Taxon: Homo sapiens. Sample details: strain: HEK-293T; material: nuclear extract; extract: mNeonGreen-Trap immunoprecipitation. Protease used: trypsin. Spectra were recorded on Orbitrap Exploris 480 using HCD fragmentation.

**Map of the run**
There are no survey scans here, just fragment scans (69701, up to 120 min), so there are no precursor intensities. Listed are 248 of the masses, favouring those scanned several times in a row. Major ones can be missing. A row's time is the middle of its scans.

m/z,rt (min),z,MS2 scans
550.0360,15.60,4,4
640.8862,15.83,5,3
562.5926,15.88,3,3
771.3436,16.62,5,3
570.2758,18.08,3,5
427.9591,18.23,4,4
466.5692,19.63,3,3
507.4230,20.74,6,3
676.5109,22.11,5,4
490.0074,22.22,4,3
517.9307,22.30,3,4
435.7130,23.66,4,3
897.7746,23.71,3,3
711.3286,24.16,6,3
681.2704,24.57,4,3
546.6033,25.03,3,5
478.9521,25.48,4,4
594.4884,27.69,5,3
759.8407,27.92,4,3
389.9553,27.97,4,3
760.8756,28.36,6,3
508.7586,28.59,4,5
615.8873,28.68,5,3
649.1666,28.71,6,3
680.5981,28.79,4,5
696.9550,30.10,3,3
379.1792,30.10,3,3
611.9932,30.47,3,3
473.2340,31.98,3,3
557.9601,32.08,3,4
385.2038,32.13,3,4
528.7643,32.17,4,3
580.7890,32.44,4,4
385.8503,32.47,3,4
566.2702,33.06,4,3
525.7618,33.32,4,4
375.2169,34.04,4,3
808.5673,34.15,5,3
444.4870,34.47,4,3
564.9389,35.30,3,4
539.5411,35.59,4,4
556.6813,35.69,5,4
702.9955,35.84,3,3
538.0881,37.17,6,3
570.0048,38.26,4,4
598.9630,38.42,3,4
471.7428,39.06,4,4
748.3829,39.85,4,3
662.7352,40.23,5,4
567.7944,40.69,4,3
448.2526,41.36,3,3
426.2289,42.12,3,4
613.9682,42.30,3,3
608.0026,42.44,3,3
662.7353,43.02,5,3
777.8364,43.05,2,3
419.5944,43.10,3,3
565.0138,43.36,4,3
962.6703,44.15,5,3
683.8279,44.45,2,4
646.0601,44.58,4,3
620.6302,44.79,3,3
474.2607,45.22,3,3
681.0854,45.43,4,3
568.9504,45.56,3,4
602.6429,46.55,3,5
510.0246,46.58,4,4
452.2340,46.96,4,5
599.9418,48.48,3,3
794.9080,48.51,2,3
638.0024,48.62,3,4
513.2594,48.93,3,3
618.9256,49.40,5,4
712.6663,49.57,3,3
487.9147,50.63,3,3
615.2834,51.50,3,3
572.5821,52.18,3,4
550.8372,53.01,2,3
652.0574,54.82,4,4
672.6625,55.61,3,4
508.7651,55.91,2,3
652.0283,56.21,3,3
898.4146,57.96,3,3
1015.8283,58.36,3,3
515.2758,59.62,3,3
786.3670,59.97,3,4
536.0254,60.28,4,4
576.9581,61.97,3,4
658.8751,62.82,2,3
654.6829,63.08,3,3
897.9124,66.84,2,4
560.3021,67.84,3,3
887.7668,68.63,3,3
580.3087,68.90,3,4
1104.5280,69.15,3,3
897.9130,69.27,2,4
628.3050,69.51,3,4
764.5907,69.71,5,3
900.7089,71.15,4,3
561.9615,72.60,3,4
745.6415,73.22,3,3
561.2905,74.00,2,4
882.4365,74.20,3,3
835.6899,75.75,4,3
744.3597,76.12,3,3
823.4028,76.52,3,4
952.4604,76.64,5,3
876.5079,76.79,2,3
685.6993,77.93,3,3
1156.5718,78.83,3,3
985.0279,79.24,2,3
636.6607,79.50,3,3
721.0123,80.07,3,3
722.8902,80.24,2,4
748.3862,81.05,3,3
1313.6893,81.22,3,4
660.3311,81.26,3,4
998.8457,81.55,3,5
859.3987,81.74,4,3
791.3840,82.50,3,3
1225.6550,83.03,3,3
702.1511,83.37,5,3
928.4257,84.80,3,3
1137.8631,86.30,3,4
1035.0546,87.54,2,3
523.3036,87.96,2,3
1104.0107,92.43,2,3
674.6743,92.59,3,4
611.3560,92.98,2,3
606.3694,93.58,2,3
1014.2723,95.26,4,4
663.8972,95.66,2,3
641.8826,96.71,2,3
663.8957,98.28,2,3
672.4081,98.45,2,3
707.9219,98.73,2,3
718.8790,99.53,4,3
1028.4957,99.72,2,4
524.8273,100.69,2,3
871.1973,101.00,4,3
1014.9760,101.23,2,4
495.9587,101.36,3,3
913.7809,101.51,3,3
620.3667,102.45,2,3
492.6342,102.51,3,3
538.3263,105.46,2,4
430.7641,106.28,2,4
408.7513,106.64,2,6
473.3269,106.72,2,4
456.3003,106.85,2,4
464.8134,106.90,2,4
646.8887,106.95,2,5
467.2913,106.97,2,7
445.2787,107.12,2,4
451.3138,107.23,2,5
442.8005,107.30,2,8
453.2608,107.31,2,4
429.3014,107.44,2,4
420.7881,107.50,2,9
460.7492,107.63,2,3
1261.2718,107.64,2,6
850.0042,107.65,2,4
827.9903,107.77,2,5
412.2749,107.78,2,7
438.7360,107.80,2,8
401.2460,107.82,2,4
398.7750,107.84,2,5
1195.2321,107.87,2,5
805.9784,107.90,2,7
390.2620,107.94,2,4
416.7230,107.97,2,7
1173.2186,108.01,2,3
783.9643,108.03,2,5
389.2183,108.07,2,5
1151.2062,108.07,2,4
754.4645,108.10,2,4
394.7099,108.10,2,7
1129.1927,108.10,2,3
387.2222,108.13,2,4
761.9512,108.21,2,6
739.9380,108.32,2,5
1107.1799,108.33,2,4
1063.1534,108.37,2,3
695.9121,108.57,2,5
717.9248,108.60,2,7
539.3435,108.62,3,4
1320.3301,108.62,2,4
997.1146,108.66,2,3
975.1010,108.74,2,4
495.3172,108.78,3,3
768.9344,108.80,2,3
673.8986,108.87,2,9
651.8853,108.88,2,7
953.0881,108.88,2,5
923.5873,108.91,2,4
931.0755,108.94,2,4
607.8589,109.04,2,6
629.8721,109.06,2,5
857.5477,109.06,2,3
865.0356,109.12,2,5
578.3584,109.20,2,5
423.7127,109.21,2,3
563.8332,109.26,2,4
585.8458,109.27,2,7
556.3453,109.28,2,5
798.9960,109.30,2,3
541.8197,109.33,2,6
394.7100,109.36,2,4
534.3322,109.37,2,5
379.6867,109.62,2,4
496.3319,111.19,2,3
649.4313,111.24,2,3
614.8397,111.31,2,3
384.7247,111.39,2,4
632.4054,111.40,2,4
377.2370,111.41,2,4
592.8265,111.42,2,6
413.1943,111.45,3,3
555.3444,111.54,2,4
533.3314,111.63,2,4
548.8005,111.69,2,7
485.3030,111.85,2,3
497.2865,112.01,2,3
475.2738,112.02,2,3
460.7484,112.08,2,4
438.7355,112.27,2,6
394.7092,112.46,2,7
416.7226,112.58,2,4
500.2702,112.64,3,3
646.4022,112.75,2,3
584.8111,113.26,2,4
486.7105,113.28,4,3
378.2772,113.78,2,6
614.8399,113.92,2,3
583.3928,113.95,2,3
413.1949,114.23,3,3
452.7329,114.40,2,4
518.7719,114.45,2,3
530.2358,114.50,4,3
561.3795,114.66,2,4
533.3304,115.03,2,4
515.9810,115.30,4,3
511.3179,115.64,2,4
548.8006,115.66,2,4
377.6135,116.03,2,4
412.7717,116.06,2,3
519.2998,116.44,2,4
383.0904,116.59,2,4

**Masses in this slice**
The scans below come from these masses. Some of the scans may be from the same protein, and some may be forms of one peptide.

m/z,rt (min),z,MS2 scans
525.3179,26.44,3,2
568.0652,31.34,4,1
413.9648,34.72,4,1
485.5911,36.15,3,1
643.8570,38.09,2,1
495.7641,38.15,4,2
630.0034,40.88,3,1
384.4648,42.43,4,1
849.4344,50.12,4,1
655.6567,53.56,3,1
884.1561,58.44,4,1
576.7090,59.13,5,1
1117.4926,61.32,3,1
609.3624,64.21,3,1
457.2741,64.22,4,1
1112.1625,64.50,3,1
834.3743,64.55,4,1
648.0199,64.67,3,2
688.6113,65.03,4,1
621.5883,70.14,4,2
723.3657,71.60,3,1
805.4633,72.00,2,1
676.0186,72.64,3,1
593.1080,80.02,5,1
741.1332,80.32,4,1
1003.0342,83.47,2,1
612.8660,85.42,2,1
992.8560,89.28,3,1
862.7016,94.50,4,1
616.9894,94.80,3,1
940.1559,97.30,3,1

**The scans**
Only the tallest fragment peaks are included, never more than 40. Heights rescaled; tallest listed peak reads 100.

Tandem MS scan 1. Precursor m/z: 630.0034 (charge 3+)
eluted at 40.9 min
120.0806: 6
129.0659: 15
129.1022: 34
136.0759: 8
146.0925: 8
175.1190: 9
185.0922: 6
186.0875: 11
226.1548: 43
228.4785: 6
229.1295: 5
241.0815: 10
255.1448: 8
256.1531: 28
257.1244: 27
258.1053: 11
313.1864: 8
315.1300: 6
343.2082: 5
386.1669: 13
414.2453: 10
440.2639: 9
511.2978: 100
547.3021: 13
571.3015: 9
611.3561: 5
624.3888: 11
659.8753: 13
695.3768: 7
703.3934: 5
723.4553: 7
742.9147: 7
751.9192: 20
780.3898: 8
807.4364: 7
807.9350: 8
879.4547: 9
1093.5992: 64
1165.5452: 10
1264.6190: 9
Suggested sequence: AGQEPSPKPGTDVIPAAPR
Conf.: firm
Marked peaks:
mz,ion
511.30,y5
1093.60,y11
226.15,internal PK
256.15,y5++
257.12,b3
751.92,y15++
129.07,b2
386.17,b4
659.88,y13++
547.30,y11++
186.09,internal GQ
624.39,y6
1165.55,b12
414.25,y4
175.12,y1
1264.62,b13
807.94,y16-NH3++
255.14,y2-NH3
313.19,internal SPK
807.44,y16-H2O++
723.46,y7
742.91,y15-H2O++
315.13,internal GQE
185.09,internal PS
703.39,y14++
229.13,a3
343.21,y3
611.36,y12++

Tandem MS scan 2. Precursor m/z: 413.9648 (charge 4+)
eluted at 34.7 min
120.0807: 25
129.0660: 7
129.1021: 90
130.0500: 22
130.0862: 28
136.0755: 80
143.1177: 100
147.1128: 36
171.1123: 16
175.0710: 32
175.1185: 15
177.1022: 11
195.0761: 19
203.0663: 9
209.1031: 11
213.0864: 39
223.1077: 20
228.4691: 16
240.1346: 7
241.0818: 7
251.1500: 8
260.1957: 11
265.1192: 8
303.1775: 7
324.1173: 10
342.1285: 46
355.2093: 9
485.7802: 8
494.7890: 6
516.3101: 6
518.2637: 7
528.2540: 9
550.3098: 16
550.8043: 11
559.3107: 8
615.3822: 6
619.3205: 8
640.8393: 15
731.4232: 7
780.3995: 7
Suggested sequence: GLDSYEEKEDKVIK
Conf.: firm
Marked peaks:
mz,ion
143.12,a2
129.10,y1-H2O
136.08,imm Y
147.11,y1
175.07,internal DS-CO
130.09,y1-NH3
171.11,b2
550.31,y9-H2O++
640.84,y10++
550.80,y9-NH3++
260.20,y2
203.07,internal DS
485.78,y8-H2O++
559.31,y9++
731.42,y6
494.79,y8++

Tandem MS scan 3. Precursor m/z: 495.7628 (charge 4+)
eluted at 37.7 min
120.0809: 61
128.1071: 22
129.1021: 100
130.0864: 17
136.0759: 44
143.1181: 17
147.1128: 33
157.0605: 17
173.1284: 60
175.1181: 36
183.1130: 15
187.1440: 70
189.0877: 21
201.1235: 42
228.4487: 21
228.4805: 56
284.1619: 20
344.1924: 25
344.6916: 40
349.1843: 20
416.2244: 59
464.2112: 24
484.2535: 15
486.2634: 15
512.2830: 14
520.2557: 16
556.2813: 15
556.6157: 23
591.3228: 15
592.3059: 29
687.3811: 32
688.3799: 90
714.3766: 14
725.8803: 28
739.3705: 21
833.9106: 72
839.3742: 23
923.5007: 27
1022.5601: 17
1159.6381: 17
Suggested sequence: VTLSEGPHHVALFKDSSR
Conf.: firm
Marked peaks:
mz,ion
833.91,y15++
120.08,imm F
173.13,a2
201.12,b2
175.12,y1
592.31,y5
725.88,y13++
923.50,y8
464.21,y4
556.62,y15+++ M+1
739.37,y6
349.18,y3
1022.56,y9
1159.64,y10
556.28,y15+++
484.25,y13+++
183.11,b2-H2O

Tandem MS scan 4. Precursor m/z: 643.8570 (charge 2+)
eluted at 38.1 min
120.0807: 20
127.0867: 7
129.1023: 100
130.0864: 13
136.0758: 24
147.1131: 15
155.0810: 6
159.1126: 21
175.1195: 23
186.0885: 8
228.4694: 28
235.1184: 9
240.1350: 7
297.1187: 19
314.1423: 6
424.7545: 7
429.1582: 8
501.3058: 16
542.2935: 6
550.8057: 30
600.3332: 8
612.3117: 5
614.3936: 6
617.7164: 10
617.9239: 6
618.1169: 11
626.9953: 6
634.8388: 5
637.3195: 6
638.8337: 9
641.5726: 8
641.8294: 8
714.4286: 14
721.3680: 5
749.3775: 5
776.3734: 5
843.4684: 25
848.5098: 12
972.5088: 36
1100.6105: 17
Suggested sequence: SVKEEAQNLIR
Conf.: firm
Marked peaks:
mz,ion
972.51,y8
550.81,y9++
843.47,y7
175.12,y1
159.11,a2
1100.61,y9
714.43,y6
600.33,y10++
542.29,y9-NH3++
634.84,precursor-H2O++

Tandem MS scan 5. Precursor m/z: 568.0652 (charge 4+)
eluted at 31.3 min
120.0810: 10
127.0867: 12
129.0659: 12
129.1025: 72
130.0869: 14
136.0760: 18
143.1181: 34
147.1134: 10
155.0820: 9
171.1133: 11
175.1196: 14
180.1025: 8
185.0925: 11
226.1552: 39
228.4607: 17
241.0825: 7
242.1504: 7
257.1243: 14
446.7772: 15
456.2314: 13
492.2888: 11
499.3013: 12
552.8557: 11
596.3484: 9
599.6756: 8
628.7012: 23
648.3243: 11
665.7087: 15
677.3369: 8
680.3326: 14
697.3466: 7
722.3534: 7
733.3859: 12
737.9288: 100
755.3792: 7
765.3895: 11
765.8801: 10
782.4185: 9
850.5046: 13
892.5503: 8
Against scan 1, the neutral mass is about 381.24 Da heavier. Shared peaks include that scan's b2, b3 and y1. Moved by the same mass, divided by the ion's charge: that scan's y5 to 892.55 (y8 here), y5++ to 446.78 (y8++ here), y11++ to 737.93 (y14++ here), y13++ to 850.50 (y16++ here).
Suggested sequence: AGQEPSPKPGTDVIPAAPRKPR
Conf.: good
Marked peaks:
mz,ion
737.93,y14++
628.70,y18+++
446.78,y8++
257.12,b3
175.12,y1
850.50,y16++
129.07,b2
552.86,y10++
492.29,y14+++
596.35,y17+++
892.55,y8

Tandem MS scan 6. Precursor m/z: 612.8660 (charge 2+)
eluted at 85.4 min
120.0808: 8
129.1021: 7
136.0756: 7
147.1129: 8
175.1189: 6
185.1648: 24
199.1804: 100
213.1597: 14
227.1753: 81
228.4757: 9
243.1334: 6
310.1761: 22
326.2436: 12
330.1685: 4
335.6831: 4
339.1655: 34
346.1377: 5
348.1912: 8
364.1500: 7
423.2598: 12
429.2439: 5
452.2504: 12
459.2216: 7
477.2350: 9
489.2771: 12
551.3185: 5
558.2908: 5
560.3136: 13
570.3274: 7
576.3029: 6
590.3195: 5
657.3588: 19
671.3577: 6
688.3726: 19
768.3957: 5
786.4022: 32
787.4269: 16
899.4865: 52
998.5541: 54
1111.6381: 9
Suggested sequence: LLVLESFLYK
Conf.: firm
Marked peaks:
mz,ion
199.18,a2
227.18,b2
998.55,y8
899.49,y7
786.40,y6
185.16,internal LV-CO
310.18,y2
657.36,y5
213.16,internal LV
326.24,b3
423.26,y3
1111.64,y9
477.24,internal LESF
120.08,imm F
348.19,internal SFL
147.11,y1
136.08,imm Y
570.33,y4
364.15,internal ESF
129.10,y1-H2O
243.13,internal LE
346.14,internal ESF-H2O
768.40,y6-H2O
330.17,internal LES

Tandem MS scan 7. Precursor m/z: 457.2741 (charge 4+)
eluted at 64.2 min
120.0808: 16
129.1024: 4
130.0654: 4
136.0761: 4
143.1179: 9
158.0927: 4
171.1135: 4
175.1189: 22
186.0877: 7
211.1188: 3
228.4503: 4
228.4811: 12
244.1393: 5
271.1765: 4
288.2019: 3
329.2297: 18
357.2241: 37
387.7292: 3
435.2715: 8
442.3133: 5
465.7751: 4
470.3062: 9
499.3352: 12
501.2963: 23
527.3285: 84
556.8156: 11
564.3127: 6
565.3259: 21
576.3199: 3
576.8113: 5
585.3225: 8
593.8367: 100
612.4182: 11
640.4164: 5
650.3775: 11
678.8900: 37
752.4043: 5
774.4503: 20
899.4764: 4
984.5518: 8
Suggested sequence: RSILGLGQARPLEFLR
Conf.: firm
Marked peaks:
mz,ion
593.84,y10++
527.33,b5
678.89,y12++
357.22,b3
501.30,y8++
175.12,y1
565.33,y9++
774.45,y6
329.23,a3
120.08,imm F
499.34,a5
556.82,y9-NH3++
612.42,a6
650.38,y11++
470.31,b4
143.12,internal LG-CO
585.32,y10-NH3++
435.27,y3
984.55,y8-NH3
186.09,internal GQ
564.31,y4
244.14,b2
640.42,b6
442.31,a4
171.11,internal LG
465.78,y7++
158.09,y1-NH3
271.18,y2-NH3
387.73,y6++
288.20,y2

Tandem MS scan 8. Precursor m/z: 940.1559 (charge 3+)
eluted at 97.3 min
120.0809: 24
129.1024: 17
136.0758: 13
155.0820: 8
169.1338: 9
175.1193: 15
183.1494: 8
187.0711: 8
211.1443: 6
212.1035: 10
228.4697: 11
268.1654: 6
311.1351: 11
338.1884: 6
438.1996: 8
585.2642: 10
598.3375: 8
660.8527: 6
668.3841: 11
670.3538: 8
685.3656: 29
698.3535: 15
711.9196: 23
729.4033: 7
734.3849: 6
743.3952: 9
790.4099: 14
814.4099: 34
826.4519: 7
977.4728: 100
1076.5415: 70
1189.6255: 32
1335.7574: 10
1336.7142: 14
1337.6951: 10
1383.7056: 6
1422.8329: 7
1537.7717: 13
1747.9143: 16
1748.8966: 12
Suggested sequence: GSPGGPEFLKTPLGGSFLVYESFLYR
Conf.: firm
Marked peaks:
mz,ion
977.47,y7
1076.54,y8
814.41,y6
1189.63,y9
685.37,y5
120.08,imm F
1747.91,y15
175.12,y1
1336.71,y10
1537.77,y13
136.08,imm Y
212.10,internal PGG
585.26,internal PGGPEF
1337.70,y24++
438.20,internal PGGPE
155.08,internal PG
598.34,y4
183.15,internal PL-CO
211.14,internal PL
268.17,internal PLG
660.85,b14-H2O++
338.19,y2

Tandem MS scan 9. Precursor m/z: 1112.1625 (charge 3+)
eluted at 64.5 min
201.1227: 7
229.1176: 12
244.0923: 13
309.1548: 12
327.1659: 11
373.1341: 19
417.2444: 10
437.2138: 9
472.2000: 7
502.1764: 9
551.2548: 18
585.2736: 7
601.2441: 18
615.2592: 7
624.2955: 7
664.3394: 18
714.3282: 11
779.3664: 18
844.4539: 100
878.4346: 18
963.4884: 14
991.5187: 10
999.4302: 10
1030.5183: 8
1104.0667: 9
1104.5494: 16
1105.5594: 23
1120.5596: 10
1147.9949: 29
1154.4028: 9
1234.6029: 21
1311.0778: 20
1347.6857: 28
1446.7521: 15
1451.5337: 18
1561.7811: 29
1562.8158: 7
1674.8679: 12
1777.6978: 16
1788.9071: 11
Suggested sequence: VEDQELPTQPEAPDEHQDMDADPGGPEFLK
Conf.: good
Marked peaks:
mz,ion
844.45,y8
1147.99,y21++
1311.08,y24++
373.13,internal EDQ
601.24,b5
309.15,internal PGGP
229.12,b2
714.33,b6
327.17,internal PTQ
999.43,y18++
502.18,internal EDQE
1030.52,y10
624.30,internal PTQPEA
472.20,b4
201.12,a2

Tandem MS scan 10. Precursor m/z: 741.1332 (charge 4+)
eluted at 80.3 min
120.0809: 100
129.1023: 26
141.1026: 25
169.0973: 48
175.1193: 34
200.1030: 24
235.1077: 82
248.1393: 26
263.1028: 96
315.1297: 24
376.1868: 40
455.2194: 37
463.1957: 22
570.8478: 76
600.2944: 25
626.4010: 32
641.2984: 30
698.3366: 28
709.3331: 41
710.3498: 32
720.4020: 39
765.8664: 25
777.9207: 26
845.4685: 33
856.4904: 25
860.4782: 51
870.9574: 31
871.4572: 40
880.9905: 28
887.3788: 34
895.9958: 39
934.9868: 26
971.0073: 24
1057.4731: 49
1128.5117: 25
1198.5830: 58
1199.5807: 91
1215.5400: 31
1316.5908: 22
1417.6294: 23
Suggested sequence: QREHFPNLAQWDSPDPLRPLEFLR
Conf.: good
Marked peaks:
mz,ion
120.08,imm F
570.85,y9++
871.46,y14++ M+1
720.40,y12++
455.22,b7++
175.12,y1
870.96,y14++
698.34,b5
777.92,y13++
934.99,y15++
Another precursor seems to contribute: QFGFIVLTTSAGIMDHEEAR (3+), giving y5 641.30, y9 1057.47, y10 1128.51, y11 1215.54, y12 1316.59, y13 1417.63

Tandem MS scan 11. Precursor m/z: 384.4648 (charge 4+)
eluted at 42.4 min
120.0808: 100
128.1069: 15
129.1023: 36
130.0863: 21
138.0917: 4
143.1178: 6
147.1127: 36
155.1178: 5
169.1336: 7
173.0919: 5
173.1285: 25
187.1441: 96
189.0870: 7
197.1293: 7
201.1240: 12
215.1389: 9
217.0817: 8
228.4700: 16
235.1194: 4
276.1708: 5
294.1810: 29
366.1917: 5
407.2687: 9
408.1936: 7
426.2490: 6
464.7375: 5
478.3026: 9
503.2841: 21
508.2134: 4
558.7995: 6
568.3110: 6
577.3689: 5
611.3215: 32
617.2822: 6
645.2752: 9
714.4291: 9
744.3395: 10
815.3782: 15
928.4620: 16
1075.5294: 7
Against scan 3, the neutral mass is about 445.19 Da lighter. Shared peaks include scan 3's b2. Moved by the same mass: that scan's y5 to 147.11 (y1 here), y6 to 294.18 (y2 here), y8 to 478.30 (y4 here), y9 to 577.37 (y5 here), y10 to 714.43 (y6 here).
Suggested sequence: VTLSEGPHHVALFK
Conf.: firm
Marked peaks:
mz,ion
120.08,imm F
187.14,internal TL-CO
147.11,y1
129.10,y1-H2O
611.32,y11++
294.18,y2
173.13,a2
503.28,y9++
130.09,y1-NH3
201.12,b2
407.27,y3
478.30,y4
714.43,y6
215.14,internal TL
217.08,internal SE
189.09,internal SE-CO
197.13,internal TL-H2O
426.25,y7++
558.80,y10-H2O++
276.17,y2-H2O
577.37,y5
235.12,internal PH

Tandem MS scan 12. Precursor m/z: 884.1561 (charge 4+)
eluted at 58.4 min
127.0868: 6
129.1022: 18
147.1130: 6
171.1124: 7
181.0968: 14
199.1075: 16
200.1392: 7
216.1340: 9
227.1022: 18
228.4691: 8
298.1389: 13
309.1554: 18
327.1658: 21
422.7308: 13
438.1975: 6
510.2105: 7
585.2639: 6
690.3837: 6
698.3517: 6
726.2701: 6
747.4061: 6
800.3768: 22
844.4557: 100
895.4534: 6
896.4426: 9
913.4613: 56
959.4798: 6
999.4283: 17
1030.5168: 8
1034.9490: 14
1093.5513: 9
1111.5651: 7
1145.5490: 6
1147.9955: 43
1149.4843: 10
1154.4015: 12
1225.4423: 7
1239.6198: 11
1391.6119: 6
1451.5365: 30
Against scan 9, this peptide measures about 199.13 Da heavier. The peaks in common include that scan's y8, y10, y18++ and y21++. Moved by the same mass: scan 9's b5 to 800.38 (b7 here), b6 to 913.46 (b8 here).
Suggested sequence: AKVEDQELPTQPEAPDEHQDMDADPGGPEFLK
Conf.: good
Marked peaks:
mz,ion
844.46,y8
913.46,b8
1148.00,y21++
800.38,b7
327.17,b6-H2O++
129.10,y1-H2O
309.16,internal PGGP
227.10,internal PE
999.43,y18++
199.11,internal PT
1034.95,y19++
181.10,internal PT-H2O
298.14,internal PEA
422.73,y8++
1239.62,b11
1093.55,b10-H2O
896.44,b8-NH3
1030.52,y10
171.11,internal PT-CO
1111.57,b10
200.14,b2
959.48,y9
1391.61,y13
747.41,y7
147.11,y1
438.20,internal PGGPE
585.26,internal PGGPEF
895.45,b8-H2O
1145.55,y11
690.38,y6

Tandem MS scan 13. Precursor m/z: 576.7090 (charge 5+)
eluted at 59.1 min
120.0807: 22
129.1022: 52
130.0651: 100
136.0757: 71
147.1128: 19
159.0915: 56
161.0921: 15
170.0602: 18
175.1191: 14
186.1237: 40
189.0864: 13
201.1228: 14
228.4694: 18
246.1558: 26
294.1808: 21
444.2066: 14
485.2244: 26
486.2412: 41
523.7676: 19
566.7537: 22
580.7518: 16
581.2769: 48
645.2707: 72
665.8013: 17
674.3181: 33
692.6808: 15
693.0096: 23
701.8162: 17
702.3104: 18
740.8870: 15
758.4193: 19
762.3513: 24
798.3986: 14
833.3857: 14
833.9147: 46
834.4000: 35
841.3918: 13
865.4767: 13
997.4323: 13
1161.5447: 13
Suggested sequence: EHLSHGNLTVLYGGLLEHLASPEHKK
Conf.: tentative
Marked peaks:
mz,ion
136.08,imm Y
129.10,y1-H2O
486.24,b9-H2O++
758.42,y14++
147.11,y1

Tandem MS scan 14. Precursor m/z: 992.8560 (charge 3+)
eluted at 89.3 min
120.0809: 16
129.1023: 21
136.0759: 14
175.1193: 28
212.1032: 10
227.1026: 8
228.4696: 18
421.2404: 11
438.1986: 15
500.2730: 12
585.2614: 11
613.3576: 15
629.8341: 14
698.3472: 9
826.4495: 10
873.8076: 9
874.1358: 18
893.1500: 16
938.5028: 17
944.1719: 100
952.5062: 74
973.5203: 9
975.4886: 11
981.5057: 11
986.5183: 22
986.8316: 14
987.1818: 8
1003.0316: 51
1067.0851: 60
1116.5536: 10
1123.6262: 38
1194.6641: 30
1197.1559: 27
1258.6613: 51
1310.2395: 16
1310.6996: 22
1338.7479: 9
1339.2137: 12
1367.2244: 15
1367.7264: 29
Suggested sequence: GSPGGPEFLKTPLGGSFLVYESFLYRR picked at isotope +2
Conf.: good
Marked peaks:
mz,ion
944.17,y25+++
952.51,y16++
1067.09,y18++
1003.03,b20++
1123.63,y19++
1367.73,y24++ M+1
175.12,y1
1197.16,y20++
986.52,precursor-NH3+++
120.08,imm F
1367.22,y24++
438.20,internal PGGPE
136.08,imm Y
421.24,y6++
212.10,internal PGG
1116.55,y8-NH3
227.10,internal PE

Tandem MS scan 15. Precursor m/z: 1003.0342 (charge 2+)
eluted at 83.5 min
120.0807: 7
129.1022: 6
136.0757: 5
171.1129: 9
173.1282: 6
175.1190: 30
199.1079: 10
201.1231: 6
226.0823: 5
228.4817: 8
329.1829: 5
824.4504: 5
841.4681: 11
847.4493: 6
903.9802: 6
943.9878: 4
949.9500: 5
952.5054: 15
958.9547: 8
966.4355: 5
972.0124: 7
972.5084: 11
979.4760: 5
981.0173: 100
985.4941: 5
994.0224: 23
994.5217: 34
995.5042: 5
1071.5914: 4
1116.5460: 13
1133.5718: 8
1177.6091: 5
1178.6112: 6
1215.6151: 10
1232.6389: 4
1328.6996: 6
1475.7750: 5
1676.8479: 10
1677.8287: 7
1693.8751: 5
Suggested sequence: TPLGGSFLVYESFLYRR
Conf.: good
Marked peaks:
mz,ion
994.52,precursor-NH3++
175.12,y1
994.02,precursor-H2O++
952.51,y16++
1116.55,y8-NH3
841.47,y6
1215.62,y9-NH3
199.11,b2
1676.85,y14-NH3
171.11,a2
1133.57,y8
120.08,imm F
1328.70,y10-NH3
903.98,y15++
824.45,y6-NH3
136.08,imm Y
1475.78,y11-NH3
1693.88,y14
1232.64,y9
943.99,y16-NH3++

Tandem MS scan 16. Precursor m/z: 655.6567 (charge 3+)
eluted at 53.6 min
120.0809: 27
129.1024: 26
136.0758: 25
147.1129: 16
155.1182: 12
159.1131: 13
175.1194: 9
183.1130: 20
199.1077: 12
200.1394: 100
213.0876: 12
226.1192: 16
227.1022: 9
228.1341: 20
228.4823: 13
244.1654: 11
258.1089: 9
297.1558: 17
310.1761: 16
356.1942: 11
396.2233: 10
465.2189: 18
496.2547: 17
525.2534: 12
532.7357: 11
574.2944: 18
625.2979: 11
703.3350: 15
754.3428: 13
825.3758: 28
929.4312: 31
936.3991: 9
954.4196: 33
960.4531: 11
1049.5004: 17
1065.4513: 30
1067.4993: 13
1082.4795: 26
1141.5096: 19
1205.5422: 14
Suggested sequence: SVLEPQAVPDPEEGSSAPR
Conf.: good
Marked peaks:
mz,ion
929.43,y9
1141.51,y11
574.29,y6
465.22,y9++
703.34,y7
159.11,a2
175.12,y1
Another precursor seems to contribute: NLQEAEEWYK (2+), giving y1 147.11, b2 228.13, y2 310.18, b3 356.19, y3 496.25, y4 625.30, y5 754.34, y6 825.38, y7 954.42, y8 1082.48

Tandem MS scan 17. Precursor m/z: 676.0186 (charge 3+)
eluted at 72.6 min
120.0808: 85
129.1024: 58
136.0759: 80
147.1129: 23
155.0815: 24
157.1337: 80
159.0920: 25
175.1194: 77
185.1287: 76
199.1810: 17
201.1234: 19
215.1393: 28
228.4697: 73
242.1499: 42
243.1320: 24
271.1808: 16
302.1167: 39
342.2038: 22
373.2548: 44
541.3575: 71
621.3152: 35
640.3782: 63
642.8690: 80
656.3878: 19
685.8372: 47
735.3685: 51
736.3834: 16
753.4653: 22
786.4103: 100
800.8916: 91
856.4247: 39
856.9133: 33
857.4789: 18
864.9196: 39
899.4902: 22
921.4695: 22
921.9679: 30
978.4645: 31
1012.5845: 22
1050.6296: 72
Suggested sequence: ALLQMVEAAGAAEDDPLRR
Conf.: good
Marked peaks:
mz,ion
800.89,y15++
157.13,a2
175.12,y1
185.13,b2
541.36,y4
735.37,y14++
685.84,y13++
864.92,y16++
621.32,y12++
921.97,y17++ M+1
921.47,y17++
656.39,b6
271.18,y4++

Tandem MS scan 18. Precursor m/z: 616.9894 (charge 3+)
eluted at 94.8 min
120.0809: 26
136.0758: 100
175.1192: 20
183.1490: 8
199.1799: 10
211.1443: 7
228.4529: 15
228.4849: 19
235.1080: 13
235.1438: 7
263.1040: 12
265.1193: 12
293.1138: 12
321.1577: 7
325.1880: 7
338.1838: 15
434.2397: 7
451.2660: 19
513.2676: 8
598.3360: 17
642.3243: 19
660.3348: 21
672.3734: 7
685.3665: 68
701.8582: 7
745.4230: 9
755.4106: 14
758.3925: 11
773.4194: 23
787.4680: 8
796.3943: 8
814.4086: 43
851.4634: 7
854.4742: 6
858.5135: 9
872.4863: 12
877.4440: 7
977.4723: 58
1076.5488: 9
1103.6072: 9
Relative to scan 15, the neutral mass is about 156.11 Da lighter. Shared peaks include scan 15's y1. Moved by the same mass: that scan's y6 to 685.37 (y5 here), y8 to 977.47 (y7 here), y9 to 1076.55 (y8 here).
Suggested sequence: TPLGGSFLVYESFLYR
Conf.: firm
Marked peaks:
mz,ion
136.08,imm Y
685.37,y5
977.47,y7
814.41,y6
120.08,imm F
773.42,b8
660.33,b7
175.12,y1
451.27,y3
642.32,b7-H2O
598.34,y4
338.18,y2
755.41,b8-H2O
235.11,internal SF
265.12,internal YE-CO
872.49,b9
293.11,internal YE
1076.55,y8
745.42,a8
796.39,y6-H2O
513.27,b6
183.15,internal PL-CO
321.16,y2-NH3
211.14,internal PL
434.24,y3-NH3
325.19,internal PLGG
854.47,b9-H2O

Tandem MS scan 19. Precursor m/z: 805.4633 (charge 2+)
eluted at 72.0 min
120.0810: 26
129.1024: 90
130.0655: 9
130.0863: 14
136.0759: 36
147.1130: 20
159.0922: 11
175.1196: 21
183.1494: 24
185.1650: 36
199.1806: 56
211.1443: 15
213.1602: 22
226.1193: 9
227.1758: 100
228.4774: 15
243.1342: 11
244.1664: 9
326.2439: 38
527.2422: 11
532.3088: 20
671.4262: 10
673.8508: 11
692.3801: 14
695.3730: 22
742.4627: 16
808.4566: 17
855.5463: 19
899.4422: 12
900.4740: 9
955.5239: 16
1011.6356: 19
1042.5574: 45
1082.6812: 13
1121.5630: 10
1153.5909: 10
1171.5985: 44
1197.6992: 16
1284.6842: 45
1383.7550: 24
Relative to scan 6, this peptide measures about 385.19 Da heavier. Recurring here: that scan's b2, b3 and y1. Shifted by that mass: that scan's y2 to 695.37 (y5 here), y3 to 808.46 (y6 here), y4 to 955.52 (y7 here), y5 to 1042.56 (y8 here), y6 to 1171.60 (y9 here).
Suggested sequence: LLVLESFLYKQEK
Conf.: firm
Marked peaks:
mz,ion
227.18,b2
129.10,y1-H2O
199.18,a2
1284.68,y10
1042.56,y8
1171.60,y9
326.24,b3
136.08,imm Y
185.17,internal LV-CO
120.08,imm F
1383.76,y11
213.16,internal LV
695.37,y5
147.11,y1
532.31,y4
808.46,y6
955.52,y7
130.09,y1-NH3
692.38,y11++
243.13,internal LE
1153.59,y9-H2O

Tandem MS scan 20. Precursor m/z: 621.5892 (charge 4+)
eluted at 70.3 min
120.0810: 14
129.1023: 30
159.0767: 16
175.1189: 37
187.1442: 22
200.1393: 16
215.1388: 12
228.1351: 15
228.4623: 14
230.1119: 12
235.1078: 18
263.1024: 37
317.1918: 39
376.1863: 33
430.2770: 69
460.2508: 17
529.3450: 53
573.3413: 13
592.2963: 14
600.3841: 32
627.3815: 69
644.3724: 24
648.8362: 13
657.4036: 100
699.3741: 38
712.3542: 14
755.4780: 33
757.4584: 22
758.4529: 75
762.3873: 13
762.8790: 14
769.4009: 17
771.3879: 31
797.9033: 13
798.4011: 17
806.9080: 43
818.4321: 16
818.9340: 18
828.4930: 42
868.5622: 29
Suggested sequence: LRGKEDPWNSITSGALTGAVLAAR
Conf.: firm
Marked peaks:
mz,ion
657.40,y7
758.45,y8
430.28,y4
529.35,y5
806.91,b15++
317.19,y3
699.37,b6
175.12,y1
600.38,y6
771.39,b14++
187.14,internal IT-CO
798.40,b15-NH3++
159.08,internal TG
228.14,internal GAV
592.30,b10++
762.88,b14-NH3++
797.90,b15-H2O++
762.39,b14-H2O++
648.84,b11++
230.11,internal TGA
215.14,internal IT
Another precursor seems to contribute: DFLLKPELLR (2+), giving b2 263.10, b3 376.19, y5 627.38, y6 755.48, y7 868.56

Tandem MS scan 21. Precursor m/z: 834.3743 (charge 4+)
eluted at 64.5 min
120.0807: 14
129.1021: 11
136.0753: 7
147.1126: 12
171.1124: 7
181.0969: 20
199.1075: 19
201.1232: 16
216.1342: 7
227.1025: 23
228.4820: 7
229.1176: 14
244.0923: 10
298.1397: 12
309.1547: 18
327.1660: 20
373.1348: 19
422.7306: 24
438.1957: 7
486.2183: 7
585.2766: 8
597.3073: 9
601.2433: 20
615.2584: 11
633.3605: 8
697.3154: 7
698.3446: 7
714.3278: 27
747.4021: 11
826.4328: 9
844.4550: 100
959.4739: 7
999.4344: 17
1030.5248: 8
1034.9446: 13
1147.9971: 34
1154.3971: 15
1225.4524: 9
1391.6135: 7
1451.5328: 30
The same neutral mass as scan 9, in a different charge state and at about the same time. The peaks in common include scan 9's b2, b5, b6, y8, y10, y18++ and y21++.
Suggested sequence: VEDQELPTQPEAPDEHQDMDADPGGPEFLK
Conf.: good
Marked peaks:
mz,ion
844.46,y8
1148.00,y21++
714.33,b6
422.73,y8++
227.10,internal PE
327.17,internal PTQ
601.24,b5
181.10,internal PT-H2O
373.13,internal EDQ
199.11,internal PT
309.15,internal PGGP
999.43,y18++
201.12,a2
229.12,b2
120.08,imm F
1034.94,y19++
298.14,internal PEA
147.11,y1
747.40,y7
129.10,y1-H2O
244.09,internal DQ
633.36,y5
1030.52,y10
438.20,internal PGGPE
1391.61,y13
171.11,internal PT-CO
486.22,internal DQEL
959.47,y9

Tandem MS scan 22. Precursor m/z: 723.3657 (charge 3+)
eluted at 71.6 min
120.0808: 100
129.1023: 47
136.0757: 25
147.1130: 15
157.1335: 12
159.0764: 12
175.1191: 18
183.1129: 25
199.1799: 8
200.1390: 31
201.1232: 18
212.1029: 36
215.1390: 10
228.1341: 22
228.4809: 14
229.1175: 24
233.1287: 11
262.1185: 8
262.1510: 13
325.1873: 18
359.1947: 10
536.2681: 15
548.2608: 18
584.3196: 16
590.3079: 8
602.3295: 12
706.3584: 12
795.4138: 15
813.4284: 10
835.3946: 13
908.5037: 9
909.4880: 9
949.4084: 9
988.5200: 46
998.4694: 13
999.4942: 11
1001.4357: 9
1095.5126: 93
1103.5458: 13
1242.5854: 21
Suggested sequence: EPIEDLSPDRVLDLQADSR
Conf.: tentative
Marked peaks:
mz,ion
175.12,y1
262.15,y2
999.49,y9-NH3

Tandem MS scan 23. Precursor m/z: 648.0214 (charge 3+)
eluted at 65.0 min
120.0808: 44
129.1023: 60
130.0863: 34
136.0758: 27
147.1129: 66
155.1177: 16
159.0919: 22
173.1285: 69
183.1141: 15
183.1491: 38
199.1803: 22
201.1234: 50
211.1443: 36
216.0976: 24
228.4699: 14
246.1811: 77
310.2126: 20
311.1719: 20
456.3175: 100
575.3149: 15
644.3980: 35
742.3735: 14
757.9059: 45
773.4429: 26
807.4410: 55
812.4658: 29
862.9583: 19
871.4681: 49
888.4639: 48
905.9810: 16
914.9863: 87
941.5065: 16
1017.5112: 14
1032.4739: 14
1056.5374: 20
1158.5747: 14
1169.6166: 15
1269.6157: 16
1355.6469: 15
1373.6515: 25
Suggested sequence: LSQVLRDLEDESTPIVK
Conf.: firm
Marked peaks:
mz,ion
456.32,y4
914.99,y16++
246.18,y2
173.13,a2
147.11,y1
129.10,y1-H2O
807.44,y14++
201.12,b2
871.47,y15++
888.46,y8
757.91,y13++
183.15,internal PI-CO
211.14,internal PI
644.40,y6
130.09,y1-NH3
812.47,b7
773.44,y7
216.10,internal SQ
310.21,internal PIV
311.17,b3-H2O
862.96,y15-NH3++
905.98,y16-H2O++
1169.62,b10
183.11,b2-H2O
1017.51,y9

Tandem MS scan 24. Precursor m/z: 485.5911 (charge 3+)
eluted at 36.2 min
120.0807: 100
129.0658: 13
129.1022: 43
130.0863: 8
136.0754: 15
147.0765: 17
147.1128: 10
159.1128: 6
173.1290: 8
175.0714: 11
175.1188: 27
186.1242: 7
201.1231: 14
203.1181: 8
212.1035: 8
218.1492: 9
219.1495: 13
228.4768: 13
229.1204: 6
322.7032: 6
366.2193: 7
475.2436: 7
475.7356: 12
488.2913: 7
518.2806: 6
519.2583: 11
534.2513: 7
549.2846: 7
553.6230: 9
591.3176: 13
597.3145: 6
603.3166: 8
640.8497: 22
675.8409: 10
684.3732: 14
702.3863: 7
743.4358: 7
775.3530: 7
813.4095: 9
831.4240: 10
Suggested sequence: SSVEREVAEHLAK
Conf.: good
Marked peaks:
mz,ion
129.10,y1-H2O
640.85,y11++
147.08,a2
201.12,y2-NH3
684.37,y12++
591.32,y10++
175.07,b2
147.11,y1
218.15,y2
130.09,y1-NH3
518.28,y9-NH3++

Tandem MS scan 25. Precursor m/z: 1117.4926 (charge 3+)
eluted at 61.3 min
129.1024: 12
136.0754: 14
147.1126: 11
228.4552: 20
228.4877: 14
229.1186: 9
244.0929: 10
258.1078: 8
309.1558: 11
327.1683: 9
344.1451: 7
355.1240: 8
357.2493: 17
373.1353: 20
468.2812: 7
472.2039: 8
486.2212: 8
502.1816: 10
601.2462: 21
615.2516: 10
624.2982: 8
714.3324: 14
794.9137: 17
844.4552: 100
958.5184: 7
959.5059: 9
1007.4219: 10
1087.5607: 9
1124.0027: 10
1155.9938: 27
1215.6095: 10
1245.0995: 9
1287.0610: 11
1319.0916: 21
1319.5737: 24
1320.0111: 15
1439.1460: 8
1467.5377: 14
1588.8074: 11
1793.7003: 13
Against scan 21, this peptide measures about 15.99 Da heavier. The peaks in common include scan 21's b2, b5, b6, y1 and y8. Moved by the same mass, divided by the ion's charge: that scan's y18++ to 1007.42, y21++ to 1155.99.
Suggested sequence: VEDQELPTQPEAPDEHQDM[Oxidation]DADPGGPEFLK
Conf.: good
Marked peaks:
mz,ion
844.46,y8
1155.99,y21++
601.25,b5
373.14,internal EDQ
714.33,b6
129.10,y1-H2O
309.16,internal PGGP
147.11,y1
1007.42,y18++
1124.00,y21-CH4SO++
502.18,internal EDQE
327.17,internal PTQ
229.12,b2
472.20,b4
486.22,internal DQEL
355.12,internal EDQ-H2O
624.30,internal PTQPEA
344.15,b3

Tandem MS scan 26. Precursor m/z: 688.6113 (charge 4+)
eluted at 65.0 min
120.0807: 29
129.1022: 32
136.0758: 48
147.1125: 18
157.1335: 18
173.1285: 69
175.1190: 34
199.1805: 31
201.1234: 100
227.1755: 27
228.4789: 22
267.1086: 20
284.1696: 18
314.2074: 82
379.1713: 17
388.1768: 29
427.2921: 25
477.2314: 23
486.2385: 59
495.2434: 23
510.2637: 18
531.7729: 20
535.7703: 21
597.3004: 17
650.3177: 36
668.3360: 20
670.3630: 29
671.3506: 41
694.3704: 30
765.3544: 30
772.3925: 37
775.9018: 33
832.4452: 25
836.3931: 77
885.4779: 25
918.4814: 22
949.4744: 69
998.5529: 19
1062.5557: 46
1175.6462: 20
Suggested sequence: EHLSHGNLTVLYGGLLEHLASPEHK
Conf.: firm
Marked peaks:
mz,ion
486.24,b9-H2O++
136.08,imm Y
650.32,y6-H2O
775.90,y14++
129.10,y1-H2O
694.37,y13++
388.18,b7++
832.45,y15++
495.24,b9++
918.48,y8
535.77,b10-H2O++
668.34,y6
267.11,b2
284.17,y2
147.11,y1
510.26,y4
597.30,y5
379.17,b7-H2O++
Another precursor seems to contribute: TVLLLADQM[Oxidation]ISR (2+), giving y1 175.12, b2 201.12, b3 314.21, b4 427.29, y6 765.35, y7 836.39, y8 949.47, y9 1062.56, y10 1175.65

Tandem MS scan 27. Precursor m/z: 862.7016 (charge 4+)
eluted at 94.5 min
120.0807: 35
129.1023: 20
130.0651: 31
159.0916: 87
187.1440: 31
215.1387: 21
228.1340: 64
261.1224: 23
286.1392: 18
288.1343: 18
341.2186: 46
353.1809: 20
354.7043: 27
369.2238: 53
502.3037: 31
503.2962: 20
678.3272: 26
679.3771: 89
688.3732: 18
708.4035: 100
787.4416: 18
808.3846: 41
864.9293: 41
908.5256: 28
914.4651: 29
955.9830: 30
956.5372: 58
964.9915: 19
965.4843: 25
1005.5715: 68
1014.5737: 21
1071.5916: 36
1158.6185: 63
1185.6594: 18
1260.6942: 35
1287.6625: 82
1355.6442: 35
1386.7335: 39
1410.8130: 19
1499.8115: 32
Suggested sequence: unidentified

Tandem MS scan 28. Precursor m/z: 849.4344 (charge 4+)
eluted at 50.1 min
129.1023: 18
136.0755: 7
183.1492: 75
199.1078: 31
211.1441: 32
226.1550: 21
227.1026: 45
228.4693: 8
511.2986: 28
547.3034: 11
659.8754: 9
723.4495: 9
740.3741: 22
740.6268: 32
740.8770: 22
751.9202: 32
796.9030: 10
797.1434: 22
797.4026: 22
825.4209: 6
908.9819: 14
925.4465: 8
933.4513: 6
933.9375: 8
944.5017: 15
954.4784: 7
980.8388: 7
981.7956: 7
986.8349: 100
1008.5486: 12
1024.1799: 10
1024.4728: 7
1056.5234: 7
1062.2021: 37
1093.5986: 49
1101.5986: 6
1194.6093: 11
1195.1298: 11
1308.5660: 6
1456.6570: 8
Relative to scan 1, the neutral mass is about 1506.72 Da heavier. The peaks in common include that scan's y5, y7, y11, y11++, y13++ and y15++.
Suggested sequence: PLPEPSEQEGESVKAGQEPSPKPGTDVIPAAPR
Conf.: good
Marked peaks:
mz,ion
986.83,y29+++
183.15,a2
1093.60,y11
227.10,internal PE
1062.20,y31+++
211.14,b2
751.92,y15++
199.11,internal PE-CO
511.30,y5
226.16,internal PK
944.50,y19++
908.98,y18++
1008.55,y20++
547.30,y11++
796.90,y31++++
659.88,y13++
723.45,y7
954.48,y28+++
1101.60,y22++

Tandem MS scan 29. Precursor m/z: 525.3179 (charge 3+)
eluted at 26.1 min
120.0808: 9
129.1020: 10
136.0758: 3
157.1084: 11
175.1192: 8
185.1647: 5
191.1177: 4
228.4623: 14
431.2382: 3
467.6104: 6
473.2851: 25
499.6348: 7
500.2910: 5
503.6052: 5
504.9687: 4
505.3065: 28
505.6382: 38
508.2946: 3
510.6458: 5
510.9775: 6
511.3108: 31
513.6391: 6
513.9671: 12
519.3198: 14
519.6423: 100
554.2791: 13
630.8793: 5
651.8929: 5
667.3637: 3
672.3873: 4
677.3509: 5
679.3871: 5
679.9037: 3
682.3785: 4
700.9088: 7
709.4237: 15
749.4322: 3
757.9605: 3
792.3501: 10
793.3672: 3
Suggested sequence: RGPGPLTLTRPRPR
Conf.: good
Marked peaks:
mz,ion
519.64,precursor-NH3+++
511.31,internal TRPR
473.29,y13+++
709.42,y13++
519.32,precursor-H2O+++
157.11,y1-H2O
175.12,y1
700.91,y13-NH3++
679.39,b7
651.89,b12++
672.39,y12-NH3++
508.29,y4-NH3

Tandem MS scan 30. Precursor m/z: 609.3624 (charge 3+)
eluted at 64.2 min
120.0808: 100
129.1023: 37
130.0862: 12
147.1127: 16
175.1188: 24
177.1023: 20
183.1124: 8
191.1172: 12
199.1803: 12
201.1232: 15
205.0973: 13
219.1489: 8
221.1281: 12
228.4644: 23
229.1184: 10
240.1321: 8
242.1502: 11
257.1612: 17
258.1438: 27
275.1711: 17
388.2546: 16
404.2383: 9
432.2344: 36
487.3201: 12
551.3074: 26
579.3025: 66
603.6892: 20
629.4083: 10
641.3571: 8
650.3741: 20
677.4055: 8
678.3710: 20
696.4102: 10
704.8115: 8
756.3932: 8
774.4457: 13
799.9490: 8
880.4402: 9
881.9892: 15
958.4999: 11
The same neutral mass as scan 7, in a different charge state and at about the same time. Shared peaks include scan 7's y1, y6 and y11++.
Suggested sequence: RSILGLGQARPLEFLR
Conf.: good
Marked peaks:
mz,ion
120.08,imm F
175.12,y1
603.69,precursor-NH3+++
650.37,y11++
774.45,y6
696.41,b13++
404.24,b8-H2O++
677.41,y5
Another precursor seems to contribute: RGFAFVTFDDHDSVDKIVIQK (4+), giving y1 147.11, y2 275.17, y3 388.25, b4 432.23, y4 487.32, b5 579.30, b6 678.37

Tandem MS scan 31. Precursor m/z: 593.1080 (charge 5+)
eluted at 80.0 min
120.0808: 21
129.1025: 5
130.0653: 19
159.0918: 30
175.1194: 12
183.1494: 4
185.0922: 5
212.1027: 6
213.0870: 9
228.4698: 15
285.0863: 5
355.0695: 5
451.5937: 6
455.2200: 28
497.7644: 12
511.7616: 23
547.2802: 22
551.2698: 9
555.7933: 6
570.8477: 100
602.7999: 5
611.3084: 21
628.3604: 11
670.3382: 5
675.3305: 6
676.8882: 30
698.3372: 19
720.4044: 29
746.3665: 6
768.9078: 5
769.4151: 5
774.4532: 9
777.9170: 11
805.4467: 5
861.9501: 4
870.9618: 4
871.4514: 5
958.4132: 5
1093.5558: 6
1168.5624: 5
The same neutral mass as scan 10, at another charge and at about the same time. Shared peaks include scan 10's b5, b7++, y1, y9++, y12++, y13++ and y14++.
Suggested sequence: QREHFPNLAQWDSPDPLRPLEFLR
Conf.: firm
Marked peaks:
mz,ion
570.85,y9++
676.89,y11++
159.09,imm W
720.40,y12++
455.22,b7++
511.76,b8++
547.28,b9++
120.08,imm F
611.31,b10++
698.34,b5
175.12,y1
777.92,y13++
628.36,y10++
213.09,internal PD
774.45,y6
551.27,b4
451.59,y11+++
212.10,internal PN
1093.56,b9
670.34,a5
185.09,internal SP
769.42,y13-H2O++ M+1
602.80,b10-NH3++
768.91,y13-H2O++
870.96,y14++
861.95,y14-H2O++

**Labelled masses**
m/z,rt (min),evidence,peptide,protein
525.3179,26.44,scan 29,RGPGPLTLTRPRPR,FLYWCH1
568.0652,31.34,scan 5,AGQEPSPKPGTDVIPAAPRKPR,FLYWCH1
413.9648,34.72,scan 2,GLDSYEEKEDKVIK,CENATAC
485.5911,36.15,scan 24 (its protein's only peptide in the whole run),SSVEREVAEHLAK,BACH1 (rests on one peptide)
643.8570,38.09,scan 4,SVKEEAQNLIR,RECQL5
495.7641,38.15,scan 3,VTLSEGPHHVALFKDSSR,OPA1
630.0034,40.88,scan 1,AGQEPSPKPGTDVIPAAPR,FLYWCH1
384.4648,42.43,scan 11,VTLSEGPHHVALFK,OPA1
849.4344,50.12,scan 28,PLPEPSEQEGESVKAGQEPSPKPGTDVIPAAPR,FLYWCH1
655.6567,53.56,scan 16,SVLEPQAVPDPEEGSSAPR,CENATAC
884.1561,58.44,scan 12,AKVEDQELPTQPEAPDEHQDMDADPGGPEFLK,FLYWCH1
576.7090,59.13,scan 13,EHLSHGNLTVLYGGLLEHLASPEHKK (uncertain),"CENATAC, if the peptide is right"
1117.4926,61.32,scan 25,VEDQELPTQPEAPDEHQDM[Oxidation]DADPGGPEFLK,FLYWCH1
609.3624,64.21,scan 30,RSILGLGQARPLEFLR,FLYWCH1
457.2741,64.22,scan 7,RSILGLGQARPLEFLR,FLYWCH1
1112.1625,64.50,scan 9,VEDQELPTQPEAPDEHQDMDADPGGPEFLK,FLYWCH1
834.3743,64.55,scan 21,VEDQELPTQPEAPDEHQDMDADPGGPEFLK,FLYWCH1
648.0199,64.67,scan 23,LSQVLRDLEDESTPIVK,ATP13A1
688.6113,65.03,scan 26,EHLSHGNLTVLYGGLLEHLASPEHK,CENATAC
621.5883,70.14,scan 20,LRGKEDPWNSITSGALTGAVLAAR,TIMM17B
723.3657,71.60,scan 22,EPIEDLSPDRVLDLQADSR (uncertain),"ATP13A1, if the peptide is right"
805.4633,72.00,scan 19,LLVLESFLYKQEK,FLYWCH1
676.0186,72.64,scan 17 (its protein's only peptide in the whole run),ALLQMVEAAGAAEDDPLRR,SLC4A2 (rests on one peptide)
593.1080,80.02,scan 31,QREHFPNLAQWDSPDPLRPLEFLR,FLYWCH1
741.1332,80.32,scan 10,QREHFPNLAQWDSPDPLRPLEFLR,FLYWCH1
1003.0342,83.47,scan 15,TPLGGSFLVYESFLYRR,FLYWCH1
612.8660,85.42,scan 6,LLVLESFLYK,FLYWCH1
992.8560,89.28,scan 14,GSPGGPEFLKTPLGGSFLVYESFLYRR picked at isotope +2,FLYWCH1
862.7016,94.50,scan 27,unknown,-
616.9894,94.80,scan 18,TPLGGSFLVYESFLYR,FLYWCH1
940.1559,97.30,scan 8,GSPGGPEFLKTPLGGSFLVYESFLYR,FLYWCH1

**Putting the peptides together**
- Scans 1, 5, 6, 7, 8, 9, 10, 12, 14, 15, 18, 19, 21, 25, 28, 29, 30 and 31: 14 peptides of FLYWCH-type zinc finger-containing protein 1 (FLYWCH1, Q4VC44). These scans cover residues 2-37, 125-137, 260-275, 376-389, 392-440, 502-528 and 579-602 of its 716 residues.
- Scans 2, 16 and 26: 3 peptides of Centrosomal AT-AC splicing factor (CENATAC, Q86UT8). These scans cover residues 75-99, 136-149 and 168-186 of its 332 residues. Scan 13 may belong here too.
- Scans 3 and 11: 2 peptides of Dynamin-like GTPase OPA1, mitochondrial (OPA1, O60313). These scans cover residues 329-346 of its 960 residues.